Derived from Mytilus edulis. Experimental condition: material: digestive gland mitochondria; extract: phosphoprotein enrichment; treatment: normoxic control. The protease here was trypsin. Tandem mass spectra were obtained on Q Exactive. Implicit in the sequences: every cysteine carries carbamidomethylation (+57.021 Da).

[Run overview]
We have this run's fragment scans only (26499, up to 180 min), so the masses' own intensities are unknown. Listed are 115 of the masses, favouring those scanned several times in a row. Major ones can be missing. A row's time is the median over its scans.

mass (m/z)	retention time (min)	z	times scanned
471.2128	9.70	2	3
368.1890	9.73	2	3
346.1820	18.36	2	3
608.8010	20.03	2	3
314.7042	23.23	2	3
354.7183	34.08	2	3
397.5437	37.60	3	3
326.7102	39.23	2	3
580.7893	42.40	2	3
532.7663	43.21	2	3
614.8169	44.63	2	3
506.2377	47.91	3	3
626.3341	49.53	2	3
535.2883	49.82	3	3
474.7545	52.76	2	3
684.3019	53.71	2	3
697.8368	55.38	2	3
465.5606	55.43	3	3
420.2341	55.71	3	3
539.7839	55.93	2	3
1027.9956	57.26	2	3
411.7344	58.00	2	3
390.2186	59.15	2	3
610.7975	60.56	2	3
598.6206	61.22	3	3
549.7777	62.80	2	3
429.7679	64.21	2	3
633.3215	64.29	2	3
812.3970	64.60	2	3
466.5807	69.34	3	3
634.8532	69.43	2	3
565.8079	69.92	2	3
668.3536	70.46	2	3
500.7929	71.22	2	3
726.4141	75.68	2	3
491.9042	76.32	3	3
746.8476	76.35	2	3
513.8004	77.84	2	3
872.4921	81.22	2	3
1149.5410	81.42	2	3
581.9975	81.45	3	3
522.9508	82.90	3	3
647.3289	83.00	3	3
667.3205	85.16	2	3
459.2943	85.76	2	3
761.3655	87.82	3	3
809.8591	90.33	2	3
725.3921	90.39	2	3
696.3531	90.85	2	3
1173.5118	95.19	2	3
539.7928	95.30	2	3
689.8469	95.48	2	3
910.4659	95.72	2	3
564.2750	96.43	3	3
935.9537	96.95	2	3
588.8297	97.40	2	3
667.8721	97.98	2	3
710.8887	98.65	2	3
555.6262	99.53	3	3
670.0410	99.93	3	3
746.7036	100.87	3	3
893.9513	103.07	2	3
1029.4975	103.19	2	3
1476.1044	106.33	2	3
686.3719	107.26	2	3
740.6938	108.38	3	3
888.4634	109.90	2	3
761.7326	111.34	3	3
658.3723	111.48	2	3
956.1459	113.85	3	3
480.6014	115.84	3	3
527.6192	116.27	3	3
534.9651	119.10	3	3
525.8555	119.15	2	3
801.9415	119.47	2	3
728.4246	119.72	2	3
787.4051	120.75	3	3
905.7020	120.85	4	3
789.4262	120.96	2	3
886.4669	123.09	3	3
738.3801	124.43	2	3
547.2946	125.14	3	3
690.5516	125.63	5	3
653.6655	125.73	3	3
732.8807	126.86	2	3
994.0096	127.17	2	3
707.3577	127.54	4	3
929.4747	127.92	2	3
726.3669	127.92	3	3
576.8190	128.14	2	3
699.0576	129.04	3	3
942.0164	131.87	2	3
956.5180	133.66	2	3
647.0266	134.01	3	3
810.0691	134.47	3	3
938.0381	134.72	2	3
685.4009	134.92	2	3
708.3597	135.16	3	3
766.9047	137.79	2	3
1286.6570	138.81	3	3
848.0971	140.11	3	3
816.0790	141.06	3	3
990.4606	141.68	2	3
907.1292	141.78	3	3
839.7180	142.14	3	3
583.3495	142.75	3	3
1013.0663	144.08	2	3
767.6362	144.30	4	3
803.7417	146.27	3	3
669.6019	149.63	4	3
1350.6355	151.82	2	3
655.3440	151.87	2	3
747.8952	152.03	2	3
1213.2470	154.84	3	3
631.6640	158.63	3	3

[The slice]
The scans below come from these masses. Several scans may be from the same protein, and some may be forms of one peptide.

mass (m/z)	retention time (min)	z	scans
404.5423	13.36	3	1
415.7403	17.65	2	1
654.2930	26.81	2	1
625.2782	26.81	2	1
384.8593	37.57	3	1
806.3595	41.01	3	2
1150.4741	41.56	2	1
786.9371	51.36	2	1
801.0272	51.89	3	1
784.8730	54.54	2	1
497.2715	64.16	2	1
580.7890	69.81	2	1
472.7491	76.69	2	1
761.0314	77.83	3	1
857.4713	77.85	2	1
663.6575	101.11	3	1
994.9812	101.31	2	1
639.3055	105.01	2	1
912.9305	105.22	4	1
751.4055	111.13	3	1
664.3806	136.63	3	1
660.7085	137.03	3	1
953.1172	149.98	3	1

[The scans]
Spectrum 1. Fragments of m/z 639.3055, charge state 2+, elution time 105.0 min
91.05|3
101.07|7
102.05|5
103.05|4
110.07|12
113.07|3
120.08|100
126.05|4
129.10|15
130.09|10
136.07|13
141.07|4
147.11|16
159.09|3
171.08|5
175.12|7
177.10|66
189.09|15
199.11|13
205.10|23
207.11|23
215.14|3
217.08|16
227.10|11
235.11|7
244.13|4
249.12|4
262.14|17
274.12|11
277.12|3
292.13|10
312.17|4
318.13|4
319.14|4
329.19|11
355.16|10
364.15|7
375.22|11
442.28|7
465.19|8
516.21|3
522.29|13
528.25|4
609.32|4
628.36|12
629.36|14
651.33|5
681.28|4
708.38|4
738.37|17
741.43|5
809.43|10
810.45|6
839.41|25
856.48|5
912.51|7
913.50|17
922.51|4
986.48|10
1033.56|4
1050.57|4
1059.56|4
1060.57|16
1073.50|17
Matched peaks:
m/z 102.05: imm(E)
m/z 120.08: imm(F)
m/z 129.10: y1-H2O+
m/z 130.09: y1-NH3+
m/z 147.11: y1+
m/z 171.08: internal TS-H2O
m/z 177.10: a2+
m/z 189.09: internal TS
m/z 205.10: b2+
m/z 207.11: internal FS-CO
m/z 217.08: internal SE
m/z 235.11: internal FS
m/z 244.13: y2-H2O+
m/z 249.12: internal FT
m/z 262.14: y2+
m/z 274.12: b3-H2O+
m/z 277.12: internal EF
m/z 292.13: b3+
m/z 318.13: internal TSE
m/z 364.15: internal SEF
m/z 375.22: y3+
m/z 465.19: internal FTSE
m/z 522.29: y4+
m/z 528.25: y9-H2O++
m/z 651.33: y5+
m/z 738.37: y6+
m/z 839.41: y7+
m/z 986.48: y8+
m/z 1073.50: y9+
Peptide call: GFSFTSEFIDK (0.99)
Protein: Uncharacterized protein (MEDL_53977, A0A8S3UH89)

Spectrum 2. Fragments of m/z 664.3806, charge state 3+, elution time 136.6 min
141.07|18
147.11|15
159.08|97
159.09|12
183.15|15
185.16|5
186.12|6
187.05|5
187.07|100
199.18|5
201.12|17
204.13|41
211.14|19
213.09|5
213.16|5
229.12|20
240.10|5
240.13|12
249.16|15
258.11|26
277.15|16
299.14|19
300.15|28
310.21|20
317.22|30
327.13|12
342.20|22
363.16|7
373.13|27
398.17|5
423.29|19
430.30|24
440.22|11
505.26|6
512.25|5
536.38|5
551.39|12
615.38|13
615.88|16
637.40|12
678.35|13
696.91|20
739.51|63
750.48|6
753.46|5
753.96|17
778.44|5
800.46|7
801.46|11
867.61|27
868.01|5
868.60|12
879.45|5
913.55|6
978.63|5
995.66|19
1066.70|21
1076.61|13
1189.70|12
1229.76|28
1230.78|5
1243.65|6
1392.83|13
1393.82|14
Matched peaks:
m/z 147.11: y1+
m/z 159.08: a2+
m/z 183.15: internal PL-CO
m/z 185.16: internal LV-CO
m/z 186.12: y2-H2O+
m/z 187.07: b2+
m/z 201.12: internal DL-CO
m/z 204.13: y2+
m/z 211.14: internal PL
m/z 213.16: internal LV
m/z 229.12: internal DL
m/z 240.10: b3-H2O+
m/z 249.16: internal LY-CO
m/z 258.11: b3+
m/z 277.15: internal LY
m/z 299.14: internal YY-CO
m/z 300.15: internal ADL
m/z 310.21: internal PLV
m/z 317.22: y3+
m/z 327.13: internal YY
m/z 342.20: internal DLL
m/z 363.16: internal YAQ
m/z 373.13: b4+
m/z 398.17: internal YYA
m/z 423.29: internal PLVI
m/z 430.30: y4+
m/z 440.22: internal LYY
m/z 536.38: internal PLVII
m/z 615.38: y11++
m/z 615.88: y11++ isotope
m/z 696.91: y12++
m/z 739.51: y7+
m/z 753.46: y13++
m/z 867.61: y8+
m/z 978.63: y9-NH3+
m/z 995.66: y9+
m/z 1066.70: y10+
m/z 1229.76: y11+
m/z 1392.83: y12+
Peptide call: DAADLLYYAQKPLVIIGK (0.99)
Protein: 2-hydroxyacyl-CoA lyase 1 (MEDL_29154, A0A8S3S7V4)

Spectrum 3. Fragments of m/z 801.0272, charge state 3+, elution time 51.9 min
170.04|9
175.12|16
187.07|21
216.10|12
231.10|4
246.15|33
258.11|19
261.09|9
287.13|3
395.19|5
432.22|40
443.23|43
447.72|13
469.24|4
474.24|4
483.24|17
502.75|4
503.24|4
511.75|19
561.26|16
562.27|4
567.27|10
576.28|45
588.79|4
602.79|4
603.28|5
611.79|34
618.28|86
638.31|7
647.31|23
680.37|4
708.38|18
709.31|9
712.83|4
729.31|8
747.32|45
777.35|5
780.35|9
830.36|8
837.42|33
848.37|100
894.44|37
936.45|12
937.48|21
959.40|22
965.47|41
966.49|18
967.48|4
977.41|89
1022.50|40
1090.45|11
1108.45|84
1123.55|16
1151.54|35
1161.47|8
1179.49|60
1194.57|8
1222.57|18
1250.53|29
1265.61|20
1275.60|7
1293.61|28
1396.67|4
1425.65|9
Matched peaks:
m/z 175.12: y1+
m/z 187.07: internal EG
m/z 216.10: b2+
m/z 231.10: internal ET
m/z 246.15: y2+
m/z 258.11: internal AEG
m/z 261.09: internal ME
m/z 287.13: b3+
m/z 395.19: internal PPAE
m/z 432.22: y4+
m/z 443.23: b4+
m/z 447.72: b9++
m/z 474.24: b10-H2O++
m/z 483.24: b10++
m/z 502.75: b11-H2O++
m/z 503.24: b11-NH3++
m/z 511.75: b11++
m/z 561.26: y5+
m/z 567.27: b12-H2O++
m/z 576.28: b12++
m/z 602.79: b13-H2O++
m/z 603.28: b13-NH3++
m/z 611.79: b13++
m/z 618.28: y6+
m/z 638.31: b14-H2O++
m/z 647.31: b14++
m/z 708.38: b7+
m/z 712.83: b15++
m/z 729.31: y7-H2O+
m/z 747.32: y7+
m/z 777.35: b16++
m/z 830.36: y8-H2O+
m/z 837.42: b8+
m/z 848.37: y8+
m/z 894.44: b9+
m/z 937.48: a10+
m/z 959.40: y9-H2O+
m/z 965.47: b10+
m/z 977.41: y9+
m/z 1022.50: b11+
m/z 1090.45: y10-H2O+
m/z 1108.45: y10+
m/z 1123.55: a12+
m/z 1151.54: b12+
m/z 1161.47: y11-H2O+
m/z 1179.49: y11+
m/z 1194.57: a13+
m/z 1222.57: b13+
m/z 1250.53: y12+
m/z 1265.61: a14+
m/z 1275.60: b14-H2O+
m/z 1293.61: b14+
Peptide call: TNARPPAEGAGEAAMETEGEGEAR (0.99)
Protein: Proteasome subunit alpha type (MEDL_52999, A0A8S3UDK6)

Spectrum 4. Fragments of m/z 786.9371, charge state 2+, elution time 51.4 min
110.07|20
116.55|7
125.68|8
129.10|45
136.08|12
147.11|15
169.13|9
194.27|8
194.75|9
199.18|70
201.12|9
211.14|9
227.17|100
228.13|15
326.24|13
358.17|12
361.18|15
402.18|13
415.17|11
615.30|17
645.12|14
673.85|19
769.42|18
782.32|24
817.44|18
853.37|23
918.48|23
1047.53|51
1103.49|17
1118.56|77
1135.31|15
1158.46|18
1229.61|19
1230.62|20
Matched peaks:
m/z 129.10: y1-H2O+
m/z 147.11: y1+
m/z 199.18: a2+
m/z 227.17: b2+
m/z 228.13: internal VQ
m/z 326.24: b3+
m/z 615.30: y11-NH3++
m/z 817.44: y7+
m/z 918.48: y8+
m/z 1047.53: y9+
m/z 1118.56: y10+
Peptide call: LLVQAETGNLKEEK picked at isotope +1 (0.99)
Protein: Gasdermin pore forming domain-containing protein (MEDL_1175, A0A8S3PQT0)

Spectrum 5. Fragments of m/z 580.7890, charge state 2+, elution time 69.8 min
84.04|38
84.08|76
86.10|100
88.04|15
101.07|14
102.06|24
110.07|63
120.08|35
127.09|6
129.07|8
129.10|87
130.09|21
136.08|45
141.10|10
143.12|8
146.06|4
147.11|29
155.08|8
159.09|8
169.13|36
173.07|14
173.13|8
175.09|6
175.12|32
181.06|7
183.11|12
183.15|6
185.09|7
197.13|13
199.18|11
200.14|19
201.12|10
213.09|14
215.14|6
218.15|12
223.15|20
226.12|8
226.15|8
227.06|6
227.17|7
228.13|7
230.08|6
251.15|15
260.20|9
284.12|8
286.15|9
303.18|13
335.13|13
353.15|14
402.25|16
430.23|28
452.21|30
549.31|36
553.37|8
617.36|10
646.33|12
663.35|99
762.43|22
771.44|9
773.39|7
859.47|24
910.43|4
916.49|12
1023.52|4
Matched peaks:
m/z 84.04: imm(E-H2O)
m/z 84.08: imm(K-NH3)
m/z 86.10: imm(L/I)
m/z 102.06: imm(E)
m/z 110.07: imm(H)
m/z 120.08: imm(F)
m/z 129.10: y1-H2O+
m/z 130.09: y1-NH3+
m/z 147.11: y1+
m/z 223.15: a2+
m/z 251.15: b2+
m/z 260.20: y2+
m/z 910.43: y7+
m/z 1023.52: y8+
Peptide call: HLEFMNEIK (0.95)
Protein: Kinesin light chain (MEDL_11661, A0A8S3QPN7)

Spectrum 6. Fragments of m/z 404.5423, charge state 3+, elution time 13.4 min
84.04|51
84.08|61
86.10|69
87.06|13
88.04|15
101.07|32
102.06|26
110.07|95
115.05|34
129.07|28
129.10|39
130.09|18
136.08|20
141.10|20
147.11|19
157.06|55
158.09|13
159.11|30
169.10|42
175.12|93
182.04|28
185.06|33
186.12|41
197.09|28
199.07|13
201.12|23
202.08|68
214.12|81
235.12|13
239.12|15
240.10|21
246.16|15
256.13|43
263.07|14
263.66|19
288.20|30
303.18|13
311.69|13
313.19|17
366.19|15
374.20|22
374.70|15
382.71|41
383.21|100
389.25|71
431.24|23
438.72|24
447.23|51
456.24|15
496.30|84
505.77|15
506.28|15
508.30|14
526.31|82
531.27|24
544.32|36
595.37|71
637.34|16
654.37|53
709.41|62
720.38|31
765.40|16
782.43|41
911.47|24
Matched peaks:
m/z 84.04: imm(E-H2O)
m/z 86.10: imm(L/I)
m/z 87.06: imm(N)
m/z 101.07: imm(Q)
m/z 102.06: imm(E)
m/z 110.07: imm(H)
m/z 158.09: y1-NH3+
m/z 175.12: y1+
m/z 185.06: b2-NH3+
m/z 186.12: y3-H2O++
m/z 202.08: b2+
m/z 263.66: y4++
m/z 288.20: y2+
m/z 382.71: y6-H2O++
m/z 389.25: y3+
m/z 447.23: y7-H2O++
m/z 456.24: y7++
m/z 505.77: y8++
m/z 508.30: y4-H2O+
m/z 526.31: y4+
m/z 637.34: y5-NH3+
m/z 654.37: y5+
m/z 765.40: y6-NH3+
m/z 782.43: y6+
m/z 911.47: y7+
Peptide call: SNVEQQHTLR (0.99)
Protein: Uncharacterized protein (MEDL_54188, A0A8S3U866)

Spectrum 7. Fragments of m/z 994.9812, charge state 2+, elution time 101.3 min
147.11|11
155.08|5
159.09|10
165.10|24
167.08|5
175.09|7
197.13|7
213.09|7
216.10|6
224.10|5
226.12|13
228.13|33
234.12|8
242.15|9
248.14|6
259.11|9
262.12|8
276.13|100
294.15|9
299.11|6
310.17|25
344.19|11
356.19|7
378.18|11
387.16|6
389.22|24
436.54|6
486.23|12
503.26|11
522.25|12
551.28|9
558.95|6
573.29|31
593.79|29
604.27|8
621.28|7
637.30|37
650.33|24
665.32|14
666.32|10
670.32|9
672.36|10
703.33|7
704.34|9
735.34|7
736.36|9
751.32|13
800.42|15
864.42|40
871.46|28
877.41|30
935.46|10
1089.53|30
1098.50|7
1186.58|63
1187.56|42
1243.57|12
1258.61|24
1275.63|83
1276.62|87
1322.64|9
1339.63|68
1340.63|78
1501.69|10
Matched peaks:
m/z 147.11: y1+
m/z 228.13: internal GAV
m/z 248.14: a2+
m/z 259.11: b2-NH3+
m/z 276.13: b2+
m/z 294.15: y2+
m/z 344.19: y3-CH4SO+
m/z 356.19: internal QLN
m/z 389.22: b3+
m/z 486.23: b4-NH3+
m/z 503.26: b4+
m/z 573.29: y5-CH4SO+
m/z 637.30: y5+
m/z 650.33: b5+
m/z 670.32: y13++
m/z 672.36: y6-CH4SO+
m/z 735.34: y14-NH3++
m/z 736.36: y6+
m/z 864.42: y8+
m/z 871.46: y9-CH4SO+
m/z 935.46: y9+
m/z 1275.63: y13-CH4SO+
m/z 1339.63: y13+
m/z 1340.63: y13+ isotope
Peptide call: FQLNFPGSYAGAVTQNM[Oxidation]K (0.99)
Protein: Uncharacterized protein (MEDL_53977, A0A8S3UH89)

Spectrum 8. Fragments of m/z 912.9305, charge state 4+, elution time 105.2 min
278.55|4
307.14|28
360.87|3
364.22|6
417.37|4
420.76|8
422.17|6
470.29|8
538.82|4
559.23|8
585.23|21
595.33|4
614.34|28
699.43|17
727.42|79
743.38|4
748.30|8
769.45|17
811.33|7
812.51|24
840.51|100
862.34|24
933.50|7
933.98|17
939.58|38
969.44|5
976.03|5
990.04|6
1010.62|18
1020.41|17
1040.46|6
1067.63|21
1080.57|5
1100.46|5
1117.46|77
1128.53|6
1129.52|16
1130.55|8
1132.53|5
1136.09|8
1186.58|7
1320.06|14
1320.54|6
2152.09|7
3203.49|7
Matched peaks:
m/z 307.14: y2+
m/z 364.22: b7++
m/z 420.76: b8++
m/z 422.17: y3+
m/z 470.29: b9++
m/z 559.23: y9++
m/z 585.23: y4+
m/z 614.34: b6+
m/z 699.43: a7+
m/z 727.42: b7+
m/z 748.30: y5+
m/z 812.51: a8+
m/z 840.51: b8+
m/z 862.34: y6+
m/z 939.58: b9+
m/z 990.04: b19++
m/z 1010.62: b10+
m/z 1020.41: y8+
m/z 1067.63: b11+
m/z 1117.46: y9+
Peptide call: RPFGVGLLVAGYDTQGPHIYQTCPSANYYDCK picked at isotope +1 (0.30) / RPFGVGLLVAGYDTQGPHIYQ[Deamidated]TCPSANYYDCK (0.30) / RPFGVGLLVAGYDTQ[Deamidated]GPHIYQTCPSANYYDCK (0.25)
Protein: Proteasome subunit alpha type (MEDL_52999, A0A8S3UDK6)

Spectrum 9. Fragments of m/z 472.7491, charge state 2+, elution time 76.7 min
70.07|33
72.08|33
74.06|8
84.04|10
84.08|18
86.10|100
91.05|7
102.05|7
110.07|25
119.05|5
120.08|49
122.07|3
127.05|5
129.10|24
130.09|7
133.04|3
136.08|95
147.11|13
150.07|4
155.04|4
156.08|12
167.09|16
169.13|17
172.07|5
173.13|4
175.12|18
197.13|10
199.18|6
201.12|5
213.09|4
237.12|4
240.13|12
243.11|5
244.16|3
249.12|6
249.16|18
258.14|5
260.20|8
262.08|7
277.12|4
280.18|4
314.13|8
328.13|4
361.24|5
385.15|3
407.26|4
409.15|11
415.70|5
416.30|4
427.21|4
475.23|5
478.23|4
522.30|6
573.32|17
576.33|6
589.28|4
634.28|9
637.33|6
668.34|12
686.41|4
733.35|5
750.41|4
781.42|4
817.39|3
Matched peaks:
m/z 74.06: imm(T)
m/z 84.08: imm(K-NH3)
m/z 86.10: imm(L/I)
m/z 120.08: imm(F)
m/z 129.10: y1-H2O+
m/z 130.09: y1-NH3+
m/z 133.04: imm(C(cam))
m/z 136.08: imm(Y)
m/z 147.11: y1+
m/z 249.16: a2+
m/z 260.20: y2+
m/z 262.08: internal TC
m/z 407.26: y3+
m/z 409.15: internal TCF
m/z 668.34: y5+
m/z 781.42: y6+
Peptide call: YLTCFLK (0.95)
Protein: CYP4B1 (MEDL_1267, A0A8S3PP86)

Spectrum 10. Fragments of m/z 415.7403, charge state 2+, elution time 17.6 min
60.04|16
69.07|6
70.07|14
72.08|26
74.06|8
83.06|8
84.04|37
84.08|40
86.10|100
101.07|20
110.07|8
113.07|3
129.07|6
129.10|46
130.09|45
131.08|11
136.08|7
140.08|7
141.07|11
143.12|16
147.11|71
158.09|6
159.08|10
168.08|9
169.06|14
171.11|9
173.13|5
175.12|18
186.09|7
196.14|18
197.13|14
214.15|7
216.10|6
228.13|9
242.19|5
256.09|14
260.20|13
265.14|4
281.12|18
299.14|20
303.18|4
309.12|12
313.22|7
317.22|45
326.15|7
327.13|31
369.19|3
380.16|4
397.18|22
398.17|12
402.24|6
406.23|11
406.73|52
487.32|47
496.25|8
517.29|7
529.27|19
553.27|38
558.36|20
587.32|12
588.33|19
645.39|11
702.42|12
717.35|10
Matched peaks:
m/z 60.04: imm(S)
m/z 72.08: imm(V)
m/z 84.04: imm(Q-NH3)
m/z 84.08: imm(K-NH3)
m/z 86.10: imm(L/I)
m/z 101.07: a1+
m/z 129.10: y1-H2O+
m/z 130.09: y1-NH3+
m/z 131.08: internal SA-CO
m/z 141.07: internal SA-H2O
m/z 143.12: internal AV-CO
m/z 147.11: y1+
m/z 158.09: a2+
m/z 159.08: internal SA
m/z 168.08: b2-H2O+
m/z 169.06: b2-NH3+
m/z 171.11: internal AV
m/z 186.09: b2+
m/z 216.10: internal GSA
m/z 228.13: internal AVG
m/z 242.19: y2-H2O+
m/z 256.09: b3-NH3+
m/z 260.20: y2+
m/z 317.22: y3+
m/z 326.15: b4-H2O+
m/z 327.13: b4-NH3+
m/z 397.18: b5-H2O+
m/z 398.17: b5-NH3+
m/z 406.73: p-H2O++
m/z 487.32: y5+
m/z 496.25: b6-H2O+
m/z 553.27: b7-H2O+
m/z 558.36: y6+
m/z 645.39: y7+
m/z 702.42: y8+
Peptide call: QGSAAVGIK (0.99)
Protein: Proteasome subunit alpha type (MEDL_52999, A0A8S3UDK6)

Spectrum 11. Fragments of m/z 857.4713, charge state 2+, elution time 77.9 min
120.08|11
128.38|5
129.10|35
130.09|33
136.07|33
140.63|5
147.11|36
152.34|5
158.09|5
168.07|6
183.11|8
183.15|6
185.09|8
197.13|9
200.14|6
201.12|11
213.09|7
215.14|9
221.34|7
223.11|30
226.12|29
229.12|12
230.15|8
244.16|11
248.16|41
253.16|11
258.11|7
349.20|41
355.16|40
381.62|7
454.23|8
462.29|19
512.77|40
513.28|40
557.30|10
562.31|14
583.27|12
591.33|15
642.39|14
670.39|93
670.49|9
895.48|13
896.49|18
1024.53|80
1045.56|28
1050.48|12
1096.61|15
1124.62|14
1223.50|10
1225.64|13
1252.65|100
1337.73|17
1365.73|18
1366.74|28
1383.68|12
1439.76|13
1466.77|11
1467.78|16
Matched peaks:
m/z 129.10: y1-H2O+
m/z 130.09: y1-NH3+
m/z 147.11: y1+
m/z 197.13: internal TL-H2O
m/z 201.12: internal EV-CO
m/z 215.14: internal TL
m/z 226.12: internal PQ
m/z 229.12: internal EV
m/z 230.15: y2-H2O+
m/z 248.16: y2+
m/z 258.11: internal QE
m/z 349.20: y3+
m/z 355.16: internal PQE
m/z 462.29: y4+
m/z 512.77: b9++
m/z 513.28: b9++ isotope
m/z 557.30: b5+
m/z 562.31: b10++
m/z 583.27: internal PQEVE
m/z 591.33: y5+
m/z 642.39: a6+
m/z 670.39: b6+
m/z 1024.53: b9+
m/z 1252.65: b11+
m/z 1337.73: a12+
m/z 1365.73: b12+
m/z 1366.74: b12+ isotope
m/z 1466.77: b13+
m/z 1467.78: b13+ isotope
Peptide call: ALRDTLPQEVELTTK (0.99)
Protein: Proteasome subunit alpha type (MEDL_52999, A0A8S3UDK6)

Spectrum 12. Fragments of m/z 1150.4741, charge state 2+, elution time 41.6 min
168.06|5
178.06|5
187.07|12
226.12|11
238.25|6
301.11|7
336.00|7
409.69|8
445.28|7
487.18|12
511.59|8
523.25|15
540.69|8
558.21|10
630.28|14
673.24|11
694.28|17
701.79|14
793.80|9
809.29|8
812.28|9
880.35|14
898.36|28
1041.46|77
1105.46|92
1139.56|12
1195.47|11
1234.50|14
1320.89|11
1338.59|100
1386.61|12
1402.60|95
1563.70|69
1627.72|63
Matched peaks:
m/z 187.07: b2+
m/z 226.12: internal PQ
m/z 301.11: internal GQD
m/z 523.25: internal PQPAE
m/z 558.21: b6+
m/z 630.28: y5-CH4SO+
m/z 673.24: b7+
m/z 694.28: y5+
m/z 701.79: y12++
m/z 880.35: y7+
m/z 898.36: b9+
m/z 1041.46: y9-CH4SO+
m/z 1105.46: y9+
m/z 1195.47: b12+
m/z 1234.50: y10+
m/z 1338.59: y12-CH4SO+
m/z 1402.60: y12+
m/z 1563.70: y14-CH4SO+
m/z 1627.72: y14+
Peptide call: GEGEGQDPQPAEPQADERM[Oxidation]DQ (0.90)
Protein: Proteasome subunit alpha type (MEDL_52999, A0A8S3UDK6)

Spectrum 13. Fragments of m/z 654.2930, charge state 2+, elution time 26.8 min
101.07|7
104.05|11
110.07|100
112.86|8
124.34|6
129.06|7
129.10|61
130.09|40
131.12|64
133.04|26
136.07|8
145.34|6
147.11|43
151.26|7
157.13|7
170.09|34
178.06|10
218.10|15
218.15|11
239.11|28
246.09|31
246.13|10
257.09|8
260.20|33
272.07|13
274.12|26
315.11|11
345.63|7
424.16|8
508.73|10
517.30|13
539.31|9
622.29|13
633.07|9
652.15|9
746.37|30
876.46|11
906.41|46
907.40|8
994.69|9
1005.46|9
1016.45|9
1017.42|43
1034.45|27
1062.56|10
Matched peaks:
m/z 101.07: imm(Q)
m/z 129.10: y1-H2O+
m/z 130.09: y1-NH3+
m/z 133.04: imm(C(cam))
m/z 147.11: y1+
m/z 246.13: a2+
m/z 260.20: y2+
m/z 274.12: b2+
m/z 508.73: y8-H2O++
m/z 517.30: y4+
m/z 746.37: y6+
m/z 1016.45: y8-H2O+
m/z 1017.42: y8-NH3+
m/z 1034.45: y8+
Peptide call: LCQCNDEQLK (0.90)
Protein: Gasdermin pore forming domain-containing protein (MEDL_1175, A0A8S3PQT0)

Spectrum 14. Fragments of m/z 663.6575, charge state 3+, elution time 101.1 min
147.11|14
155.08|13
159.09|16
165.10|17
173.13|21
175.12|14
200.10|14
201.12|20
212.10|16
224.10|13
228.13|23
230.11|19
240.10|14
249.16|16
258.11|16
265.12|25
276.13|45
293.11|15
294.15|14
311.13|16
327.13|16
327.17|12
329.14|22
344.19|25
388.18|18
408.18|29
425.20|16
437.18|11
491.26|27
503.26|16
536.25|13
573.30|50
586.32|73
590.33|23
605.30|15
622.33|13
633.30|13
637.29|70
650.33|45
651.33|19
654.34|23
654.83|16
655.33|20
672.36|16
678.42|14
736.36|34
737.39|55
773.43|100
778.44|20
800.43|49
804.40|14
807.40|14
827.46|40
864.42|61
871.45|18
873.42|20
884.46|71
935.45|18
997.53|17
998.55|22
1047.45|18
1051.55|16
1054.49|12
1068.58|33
The same neutral mass as scan 7, at another charge and at about the same time. Shared peaks include that scan's b4+, b5+, y1+, y2+, y5+, y6+, y8+ and y9+.
Matched peaks:
m/z 147.11: y1+
m/z 200.10: internal AGA
m/z 228.13: internal GAV
m/z 276.13: b2+
m/z 294.15: y2+
m/z 344.19: y3-CH4SO+
m/z 408.18: y3+
m/z 503.26: b4+
m/z 536.25: y4+
m/z 573.30: y5-CH4SO+
m/z 622.33: a5+
m/z 633.30: b5-NH3+
m/z 637.29: y5+
m/z 650.33: b5+
m/z 672.36: y6-CH4SO+
m/z 736.36: y6+
m/z 800.43: y8-CH4SO+
m/z 804.40: b7+
m/z 807.40: y7+
m/z 864.42: y8+
m/z 871.45: y9-CH4SO+
m/z 873.42: b8-H2O+
m/z 935.45: y9+
m/z 1054.49: b9+
Peptide call: FQLNFPGSYAGAVTQNM[Oxidation]K (0.99)
Protein: Uncharacterized protein (MEDL_53977, A0A8S3UH89)
Further peaks fit a co-eluting peptide: QEAIFFVAGTSR (2+), giving y1+ 175.12, b2+ 258.11, b3+ 329.14, y5+ 491.26, y7+ 737.39, y8+ 884.46, y10+ 1068.58

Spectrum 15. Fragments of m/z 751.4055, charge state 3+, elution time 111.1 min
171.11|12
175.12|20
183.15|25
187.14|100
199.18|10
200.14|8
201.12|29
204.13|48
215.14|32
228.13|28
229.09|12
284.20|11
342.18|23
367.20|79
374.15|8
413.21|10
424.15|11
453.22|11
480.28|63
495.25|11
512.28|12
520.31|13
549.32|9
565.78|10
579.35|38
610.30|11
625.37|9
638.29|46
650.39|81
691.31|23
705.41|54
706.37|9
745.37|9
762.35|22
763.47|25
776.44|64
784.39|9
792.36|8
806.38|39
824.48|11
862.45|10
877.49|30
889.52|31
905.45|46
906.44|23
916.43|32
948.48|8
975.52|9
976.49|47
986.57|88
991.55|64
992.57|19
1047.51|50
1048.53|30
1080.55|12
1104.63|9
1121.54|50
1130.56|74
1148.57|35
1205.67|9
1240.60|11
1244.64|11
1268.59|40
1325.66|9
Matched peaks:
m/z 171.11: internal LG
m/z 187.14: a2+
m/z 200.14: internal LN-CO
m/z 204.13: y2+
m/z 215.14: b2+
m/z 228.13: internal LN
m/z 229.09: internal NN
m/z 284.20: internal LAV
m/z 342.18: internal LNN
m/z 367.20: y3+
m/z 413.21: internal NNLA
m/z 424.15: internal GNDH
m/z 480.28: y4+
m/z 565.78: b12-H2O++
m/z 579.35: y5+
m/z 638.29: b6+
m/z 650.39: y6+
m/z 745.37: b15++
m/z 763.47: y7+
m/z 806.38: b8+
m/z 905.45: b9+
m/z 976.49: b10+
m/z 991.55: y9+
m/z 1047.51: b11+
m/z 1104.63: y10+
m/z 1130.56: b12-H2O+
m/z 1148.57: b12+
m/z 1205.67: y11+
m/z 1244.64: b13-NH3+
Peptide call: TLGNDHPAVAATLNNLAVLYGK (0.99)
Protein: Kinesin light chain (MEDL_11661, A0A8S3QPN7)

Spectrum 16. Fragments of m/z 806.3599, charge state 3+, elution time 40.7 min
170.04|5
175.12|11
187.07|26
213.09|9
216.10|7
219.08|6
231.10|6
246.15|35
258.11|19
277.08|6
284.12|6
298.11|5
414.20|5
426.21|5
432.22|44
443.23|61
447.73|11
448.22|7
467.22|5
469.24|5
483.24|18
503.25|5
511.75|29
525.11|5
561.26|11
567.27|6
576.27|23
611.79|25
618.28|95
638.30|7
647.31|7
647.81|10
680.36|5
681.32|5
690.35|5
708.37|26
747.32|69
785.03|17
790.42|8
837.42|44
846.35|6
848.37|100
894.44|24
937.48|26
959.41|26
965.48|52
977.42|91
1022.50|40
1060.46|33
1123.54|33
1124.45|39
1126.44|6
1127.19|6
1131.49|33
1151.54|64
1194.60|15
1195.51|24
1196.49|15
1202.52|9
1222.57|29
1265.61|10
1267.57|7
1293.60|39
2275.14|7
Relative to scan 3, this peptide measures about 16.00 Da heavier. Recurring here: scan 3's y1+, y2+, y4+, y5+, y6+, y7+, y8+ and y9+. Shifted by that mass: that scan's y10+ to 1124.45.
Matched peaks:
m/z 175.12: y1+
m/z 187.07: internal EG
m/z 213.09: internal ET-H2O
m/z 216.10: b2+
m/z 219.08: internal AM[Oxidation]
m/z 231.10: internal ET
m/z 246.15: y2+
m/z 258.11: internal AEG
m/z 277.08: internal M[Oxidation]E
m/z 426.21: b4-NH3+
m/z 432.22: y4+
m/z 443.23: b4+
m/z 447.73: b9++
m/z 483.24: b10++
m/z 511.75: b11++
m/z 561.26: y5+
m/z 567.27: b12-H2O++
m/z 576.27: b12++
m/z 611.79: b13++
m/z 618.28: y6+
m/z 638.30: b14-H2O++
m/z 647.31: b14++
m/z 647.81: b14++ isotope
m/z 708.37: b7+
m/z 747.32: y7+
m/z 785.03: p-CH4SO+++
m/z 837.42: b8+
m/z 846.35: y17-H2O++
m/z 848.37: y8+
m/z 894.44: b9+
m/z 937.48: a10+
m/z 959.41: y9-H2O+
m/z 965.48: b10+
m/z 977.42: y9+
m/z 1022.50: b11+
m/z 1123.54: a12+
m/z 1124.45: y10+
m/z 1131.49: y11-CH4SO+
m/z 1151.54: b12+
m/z 1202.52: y12-CH4SO+
m/z 1222.57: b13+
m/z 1293.60: b14+
Peptide call: TNARPPAEGAGEAAM[Oxidation]ETEGEGEAR (0.99)
Protein: Proteasome subunit alpha type (MEDL_52999, A0A8S3UDK6)

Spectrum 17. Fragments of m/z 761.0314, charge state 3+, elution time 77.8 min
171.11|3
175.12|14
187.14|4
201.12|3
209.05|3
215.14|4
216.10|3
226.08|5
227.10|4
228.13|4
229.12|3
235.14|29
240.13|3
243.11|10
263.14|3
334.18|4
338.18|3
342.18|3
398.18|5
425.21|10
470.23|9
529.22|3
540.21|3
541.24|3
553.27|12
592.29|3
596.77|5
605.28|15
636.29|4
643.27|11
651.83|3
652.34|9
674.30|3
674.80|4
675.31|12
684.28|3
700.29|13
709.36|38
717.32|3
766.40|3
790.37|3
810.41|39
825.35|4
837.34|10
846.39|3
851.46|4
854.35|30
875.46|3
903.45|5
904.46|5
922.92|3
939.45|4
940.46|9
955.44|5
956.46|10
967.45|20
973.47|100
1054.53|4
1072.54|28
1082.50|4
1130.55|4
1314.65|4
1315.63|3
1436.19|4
Matched peaks:
m/z 171.11: internal GI
m/z 175.12: y1+
m/z 216.10: internal QS
m/z 228.13: internal IN
m/z 235.14: internal VY-CO
m/z 243.11: internal NQ
m/z 263.14: internal VY
m/z 334.18: b3-CH4SO+
m/z 338.18: y2+
m/z 342.18: internal NQV
m/z 398.18: b3+
m/z 425.21: y3+
m/z 529.22: b4+
m/z 541.24: b10++
m/z 553.27: y4+
m/z 592.29: y10-NH3++
m/z 596.77: b11-NH3++
m/z 605.28: b11++
m/z 636.29: b6-CH4SO+
m/z 643.27: b5+
m/z 652.34: y5+
m/z 700.29: b6+
m/z 709.36: y6+
m/z 810.41: y7+
m/z 837.34: b8-NH3+
m/z 854.35: b8+
m/z 903.45: b9-CH4SO+
m/z 939.45: a9+
m/z 955.44: y8-H2O+
m/z 956.46: y8-NH3+
m/z 967.45: b9+
m/z 973.47: y8+
m/z 1054.53: y9-H2O+
m/z 1072.54: y9+
m/z 1314.65: y11+
Peptide call: M[Oxidation]LHMNGPGINQVYTGVQSYR (0.90) / MLHM[Oxidation]NGPGINQVYTGVQSYR (0.10)
Protein: Uncharacterized protein (MEDL_53977, A0A8S3UH89)

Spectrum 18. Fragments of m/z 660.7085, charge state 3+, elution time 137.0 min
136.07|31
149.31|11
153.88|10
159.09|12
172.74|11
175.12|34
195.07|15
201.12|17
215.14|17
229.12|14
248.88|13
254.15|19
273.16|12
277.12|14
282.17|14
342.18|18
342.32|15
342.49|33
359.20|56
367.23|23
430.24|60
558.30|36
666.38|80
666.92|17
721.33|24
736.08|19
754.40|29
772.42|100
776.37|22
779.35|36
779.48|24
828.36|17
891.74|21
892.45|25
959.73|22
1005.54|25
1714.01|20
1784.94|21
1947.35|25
Matched peaks:
m/z 175.12: y1+
m/z 201.12: internal SL
m/z 215.14: internal LT
m/z 229.12: internal ID
m/z 254.15: internal PGV
m/z 342.18: y3-NH3+
m/z 359.20: y3+
m/z 367.23: b4+
m/z 430.24: y4+
m/z 558.30: y5+
m/z 666.38: b7+
m/z 772.42: y7+
Peptide call: LPGVIDAIQTSLLTQAPSR (0.90)
Protein: FYVE-type domain-containing protein (MEDL_34907, A0A8S3SIB8)

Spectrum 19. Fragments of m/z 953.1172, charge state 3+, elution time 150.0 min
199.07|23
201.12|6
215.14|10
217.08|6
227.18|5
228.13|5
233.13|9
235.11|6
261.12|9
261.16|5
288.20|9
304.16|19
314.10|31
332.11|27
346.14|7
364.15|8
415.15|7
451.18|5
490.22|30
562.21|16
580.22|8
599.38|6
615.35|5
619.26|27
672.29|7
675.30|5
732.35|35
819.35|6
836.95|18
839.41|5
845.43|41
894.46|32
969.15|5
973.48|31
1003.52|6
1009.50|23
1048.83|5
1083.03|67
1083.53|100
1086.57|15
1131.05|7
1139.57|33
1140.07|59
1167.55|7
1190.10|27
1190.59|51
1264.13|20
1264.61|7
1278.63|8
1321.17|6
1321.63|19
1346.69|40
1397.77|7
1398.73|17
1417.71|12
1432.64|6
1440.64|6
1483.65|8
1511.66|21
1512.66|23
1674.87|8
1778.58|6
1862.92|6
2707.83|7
Matched peaks:
m/z 199.07: b2-H2O+
m/z 215.14: internal TI
m/z 217.08: b2+
m/z 227.18: internal LI
m/z 233.13: internal PY-CO
m/z 261.12: internal PY
m/z 261.16: internal IF
m/z 304.16: y2+
m/z 314.10: b3-H2O+
m/z 332.11: b3+
m/z 346.14: internal TDF-H2O
m/z 364.15: internal TDF
m/z 490.22: y4+
m/z 562.21: b5-H2O+
m/z 580.22: b5+
m/z 615.35: internal PYLQL
m/z 619.26: y5+
m/z 675.30: b6-H2O+
m/z 732.35: y6+
m/z 836.95: y14++
m/z 845.43: y7+
m/z 894.46: y15++
m/z 973.48: y8+
m/z 1009.50: y17++
m/z 1083.03: y18++
m/z 1083.53: y18++ isotope
m/z 1086.57: y9+
m/z 1131.05: y19-NH3++
m/z 1139.57: y19++
m/z 1140.07: y19++ isotope
m/z 1190.10: y20++
m/z 1346.69: y11+
m/z 1417.71: y12+
m/z 1440.64: b12+
m/z 1511.66: b13+
m/z 1512.66: b13+ isotope
Peptide call: DTDFTIFDDDRVAPYLQLIEGEER (0.99)
Protein: Proteasome subunit alpha type (MEDL_52999, A0A8S3UDK6)

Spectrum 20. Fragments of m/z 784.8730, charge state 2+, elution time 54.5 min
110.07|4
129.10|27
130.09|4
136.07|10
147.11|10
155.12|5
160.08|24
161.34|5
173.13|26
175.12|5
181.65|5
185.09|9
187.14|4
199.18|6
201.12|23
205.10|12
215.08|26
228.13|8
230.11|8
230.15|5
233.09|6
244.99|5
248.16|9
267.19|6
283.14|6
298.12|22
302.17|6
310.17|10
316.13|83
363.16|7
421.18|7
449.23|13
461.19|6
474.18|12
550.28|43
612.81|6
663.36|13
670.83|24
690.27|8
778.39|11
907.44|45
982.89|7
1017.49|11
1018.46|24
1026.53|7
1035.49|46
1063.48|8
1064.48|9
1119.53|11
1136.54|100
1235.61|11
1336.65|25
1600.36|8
Matched peaks:
m/z 129.10: y1-H2O+
m/z 130.09: y1-NH3+
m/z 147.11: y1+
m/z 173.13: internal TV-CO
m/z 201.12: internal TV
m/z 205.10: a2+
m/z 215.08: b2-H2O+
m/z 230.11: internal TQ
m/z 230.15: y2-H2O+
m/z 233.09: b2+
m/z 248.16: y2+
m/z 302.17: internal TTV
m/z 316.13: b3-H2O+
m/z 449.23: y4+
m/z 474.18: internal TQED
m/z 550.28: y5+
m/z 663.36: y6+
m/z 778.39: y7+
m/z 907.44: y8+
m/z 1017.49: y9-H2O+
m/z 1018.46: y9-NH3+
m/z 1035.49: y9+
m/z 1136.54: y10+
m/z 1235.61: y11+
m/z 1336.65: y12+
Peptide call: MTTVTQEDITSNTK (0.99)
Protein: Kinesin light chain (MEDL_11661, A0A8S3QPN7)

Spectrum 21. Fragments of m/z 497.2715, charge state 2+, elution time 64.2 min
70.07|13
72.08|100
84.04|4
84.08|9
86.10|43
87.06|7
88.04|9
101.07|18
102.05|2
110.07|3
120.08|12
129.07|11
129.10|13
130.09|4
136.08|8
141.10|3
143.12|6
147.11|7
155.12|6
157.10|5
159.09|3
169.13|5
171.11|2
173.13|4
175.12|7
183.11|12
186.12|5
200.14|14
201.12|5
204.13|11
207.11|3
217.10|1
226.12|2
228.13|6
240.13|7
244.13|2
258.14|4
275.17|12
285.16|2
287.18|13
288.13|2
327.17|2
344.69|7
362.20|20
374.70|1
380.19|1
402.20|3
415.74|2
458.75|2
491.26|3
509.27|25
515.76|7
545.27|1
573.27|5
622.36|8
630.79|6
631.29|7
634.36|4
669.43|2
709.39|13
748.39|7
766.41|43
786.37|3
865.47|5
Matched peaks:
m/z 72.08: imm(V)
m/z 84.08: imm(K-NH3)
m/z 86.10: imm(L/I)
m/z 101.07: a2+
m/z 120.08: imm(F)
m/z 129.07: b2+
m/z 129.10: y1-H2O+
m/z 130.09: y1-NH3+
m/z 143.12: internal AV-CO
m/z 147.11: y1+
m/z 157.10: internal VG
m/z 171.11: internal AV
m/z 173.13: internal SI-CO
m/z 183.11: internal SI-H2O
m/z 186.12: y2-H2O+
m/z 200.14: a3+
m/z 201.12: internal SI
m/z 204.13: y2+
m/z 226.12: internal VGS-H2O
m/z 228.13: b3+
m/z 244.13: internal VGS
m/z 258.14: y3-NH3+
m/z 275.17: y3+
m/z 285.16: b4+
m/z 362.20: y4+
m/z 374.70: y8-H2O++
m/z 491.26: y5-H2O+
m/z 509.27: y5+
m/z 622.36: y6+
m/z 709.39: y7+
m/z 748.39: y8-H2O+
m/z 766.41: y8+
m/z 865.47: y9+
Peptide call: GAVGSIFSAGK (0.99)
Protein: Uncharacterized protein (MEDL_53977, A0A8S3UH89)

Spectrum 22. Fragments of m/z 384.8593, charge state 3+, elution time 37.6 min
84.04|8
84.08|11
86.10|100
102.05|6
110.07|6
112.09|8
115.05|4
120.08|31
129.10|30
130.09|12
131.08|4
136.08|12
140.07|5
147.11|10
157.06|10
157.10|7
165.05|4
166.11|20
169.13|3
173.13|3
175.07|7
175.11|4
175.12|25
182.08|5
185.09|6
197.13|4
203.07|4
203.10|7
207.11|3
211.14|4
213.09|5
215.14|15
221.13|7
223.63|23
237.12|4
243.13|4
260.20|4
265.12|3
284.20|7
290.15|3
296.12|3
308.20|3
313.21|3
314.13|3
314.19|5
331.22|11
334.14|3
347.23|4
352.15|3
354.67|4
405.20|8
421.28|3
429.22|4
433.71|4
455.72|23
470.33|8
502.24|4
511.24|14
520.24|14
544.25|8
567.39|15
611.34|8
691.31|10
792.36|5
Matched peaks:
m/z 84.04: imm(E-H2O)
m/z 86.10: imm(L/I)
m/z 102.05: imm(E)
m/z 112.09: imm(R-NH3)
m/z 120.08: imm(F)
m/z 166.11: y2++
m/z 175.11: internal TT-CO
m/z 175.12: y1+
m/z 185.09: internal TT-H2O
m/z 203.10: internal TT
m/z 215.14: a2+
m/z 223.63: y3++
m/z 243.13: b2+
m/z 313.21: y2-H2O+
m/z 314.19: y2-NH3+
m/z 331.22: y2+
m/z 354.67: y5++
m/z 405.20: y6++
m/z 429.22: y3-NH3+
m/z 455.72: y7++
m/z 511.24: y8-H2O++
m/z 520.24: y8++
m/z 544.25: y4-NH3+
m/z 691.31: y5-NH3+
m/z 792.36: y6-NH3+
Peptide call: IETTFDDRR (0.99)
Protein: Uncharacterized protein (MEDL_53977, A0A8S3UH89)

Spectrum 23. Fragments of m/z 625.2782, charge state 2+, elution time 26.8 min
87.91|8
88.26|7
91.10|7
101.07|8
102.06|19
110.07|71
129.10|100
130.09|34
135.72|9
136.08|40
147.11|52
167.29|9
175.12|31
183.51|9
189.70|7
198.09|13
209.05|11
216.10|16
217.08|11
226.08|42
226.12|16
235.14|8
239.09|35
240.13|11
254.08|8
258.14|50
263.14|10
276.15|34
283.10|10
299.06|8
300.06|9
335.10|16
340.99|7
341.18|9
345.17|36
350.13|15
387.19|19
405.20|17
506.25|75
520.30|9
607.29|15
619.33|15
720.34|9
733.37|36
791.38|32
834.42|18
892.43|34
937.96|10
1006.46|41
Matched peaks:
m/z 102.06: a1+
m/z 129.10: y1-H2O+
m/z 130.09: y1-NH3+
m/z 147.11: y1+
m/z 216.10: a2+
m/z 217.08: internal DT
m/z 226.08: b2-H2O+
m/z 258.14: y2-H2O+
m/z 276.15: y2+
m/z 283.10: b3-H2O+
m/z 387.19: y3-H2O+
m/z 405.20: y3+
m/z 506.25: y4+
m/z 619.33: y5+
m/z 733.37: y6+
m/z 834.42: y7+
m/z 1006.46: y9+
Peptide call: ENGDTNLTEEK (0.99)
Protein: Kinesin light chain (MEDL_11661, A0A8S3QPN7)

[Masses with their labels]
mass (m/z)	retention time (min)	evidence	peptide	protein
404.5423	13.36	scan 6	SNVEQQHTLR	Uncharacterized protein (A0A8S3U866)
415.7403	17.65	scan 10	QGSAAVGIK	Proteasome subunit alpha type (A0A8S3UDK6)
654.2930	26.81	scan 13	LCQCNDEQLK	Gasdermin pore forming domain-containing protein (A0A8S3PQT0)
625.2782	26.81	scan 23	ENGDTNLTEEK	Kinesin light chain (A0A8S3QPN7)
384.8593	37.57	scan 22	IETTFDDRR	Uncharacterized protein (A0A8S3UH89)
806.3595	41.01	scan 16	TNARPPAEGAGEAAM[Oxidation]ETEGEGEAR	Proteasome subunit alpha type (A0A8S3UDK6)
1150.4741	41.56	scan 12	GEGEGQDPQPAEPQADERM[Oxidation]DQ	Proteasome subunit alpha type (A0A8S3UDK6)
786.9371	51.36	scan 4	LLVQAETGNLKEEK picked at isotope +1	Gasdermin pore forming domain-containing protein (A0A8S3PQT0)
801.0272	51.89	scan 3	TNARPPAEGAGEAAMETEGEGEAR	Proteasome subunit alpha type (A0A8S3UDK6)
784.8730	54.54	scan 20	MTTVTQEDITSNTK	Kinesin light chain (A0A8S3QPN7)
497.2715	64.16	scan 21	GAVGSIFSAGK	Uncharacterized protein (A0A8S3UH89)
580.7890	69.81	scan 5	HLEFMNEIK	Kinesin light chain (A0A8S3QPN7)
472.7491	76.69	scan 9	YLTCFLK	CYP4B1 (A0A8S3PP86)
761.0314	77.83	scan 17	M[Oxidation]LHMNGPGINQVYTGVQSYR (site uncertain)	Uncharacterized protein (A0A8S3UH89)
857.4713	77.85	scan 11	ALRDTLPQEVELTTK	Proteasome subunit alpha type (A0A8S3UDK6)
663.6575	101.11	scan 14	FQLNFPGSYAGAVTQNM[Oxidation]K	Uncharacterized protein (A0A8S3UH89)
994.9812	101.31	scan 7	FQLNFPGSYAGAVTQNM[Oxidation]K	Uncharacterized protein (A0A8S3UH89)
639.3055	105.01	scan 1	GFSFTSEFIDK	Uncharacterized protein (A0A8S3UH89)
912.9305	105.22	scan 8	RPFGVGLLVAGYDTQGPHIYQTCPSANYYDCK picked at isotope +1 (modification uncertain)	Proteasome subunit alpha type (A0A8S3UDK6)
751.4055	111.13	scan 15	TLGNDHPAVAATLNNLAVLYGK	Kinesin light chain (A0A8S3QPN7)
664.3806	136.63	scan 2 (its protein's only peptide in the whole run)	DAADLLYYAQKPLVIIGK	2-hydroxyacyl-CoA lyase 1 (A0A8S3S7V4) (rests on one peptide)
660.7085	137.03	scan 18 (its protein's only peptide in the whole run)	LPGVIDAIQTSLLTQAPSR	FYVE-type domain-containing protein (A0A8S3SIB8) (rests on one peptide)
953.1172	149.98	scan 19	DTDFTIFDDDRVAPYLQLIEGEER	Proteasome subunit alpha type (A0A8S3UDK6)

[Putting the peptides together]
- Scans 1, 7, 14, 17, 21 and 22: 5 peptides of Uncharacterized protein (MEDL_53977, A0A8S3UH89). These scans cover residues 131-161, 263-273, 337-345 and 433-450 of its 592 residues.
- Scans 3, 8, 10, 11, 12, 16 and 19: 6 peptides of Proteasome subunit alpha type (MEDL_52999, A0A8S3UDK6). These scans cover residues 31-39, 126-157, 194-208 and 218-286 of its 286 residues.
- Scans 4 and 13: 2 peptides of Gasdermin pore forming domain-containing protein (MEDL_1175, A0A8S3PQT0). These scans cover residues 338-351 and 411-420 of its 489 residues.
- Scans 5, 15, 20 and 23: 4 peptides of Kinesin light chain (MEDL_11661, A0A8S3QPN7). These scans cover residues 25-38, 68-78, 157-165 and 337-358 of its 707 residues.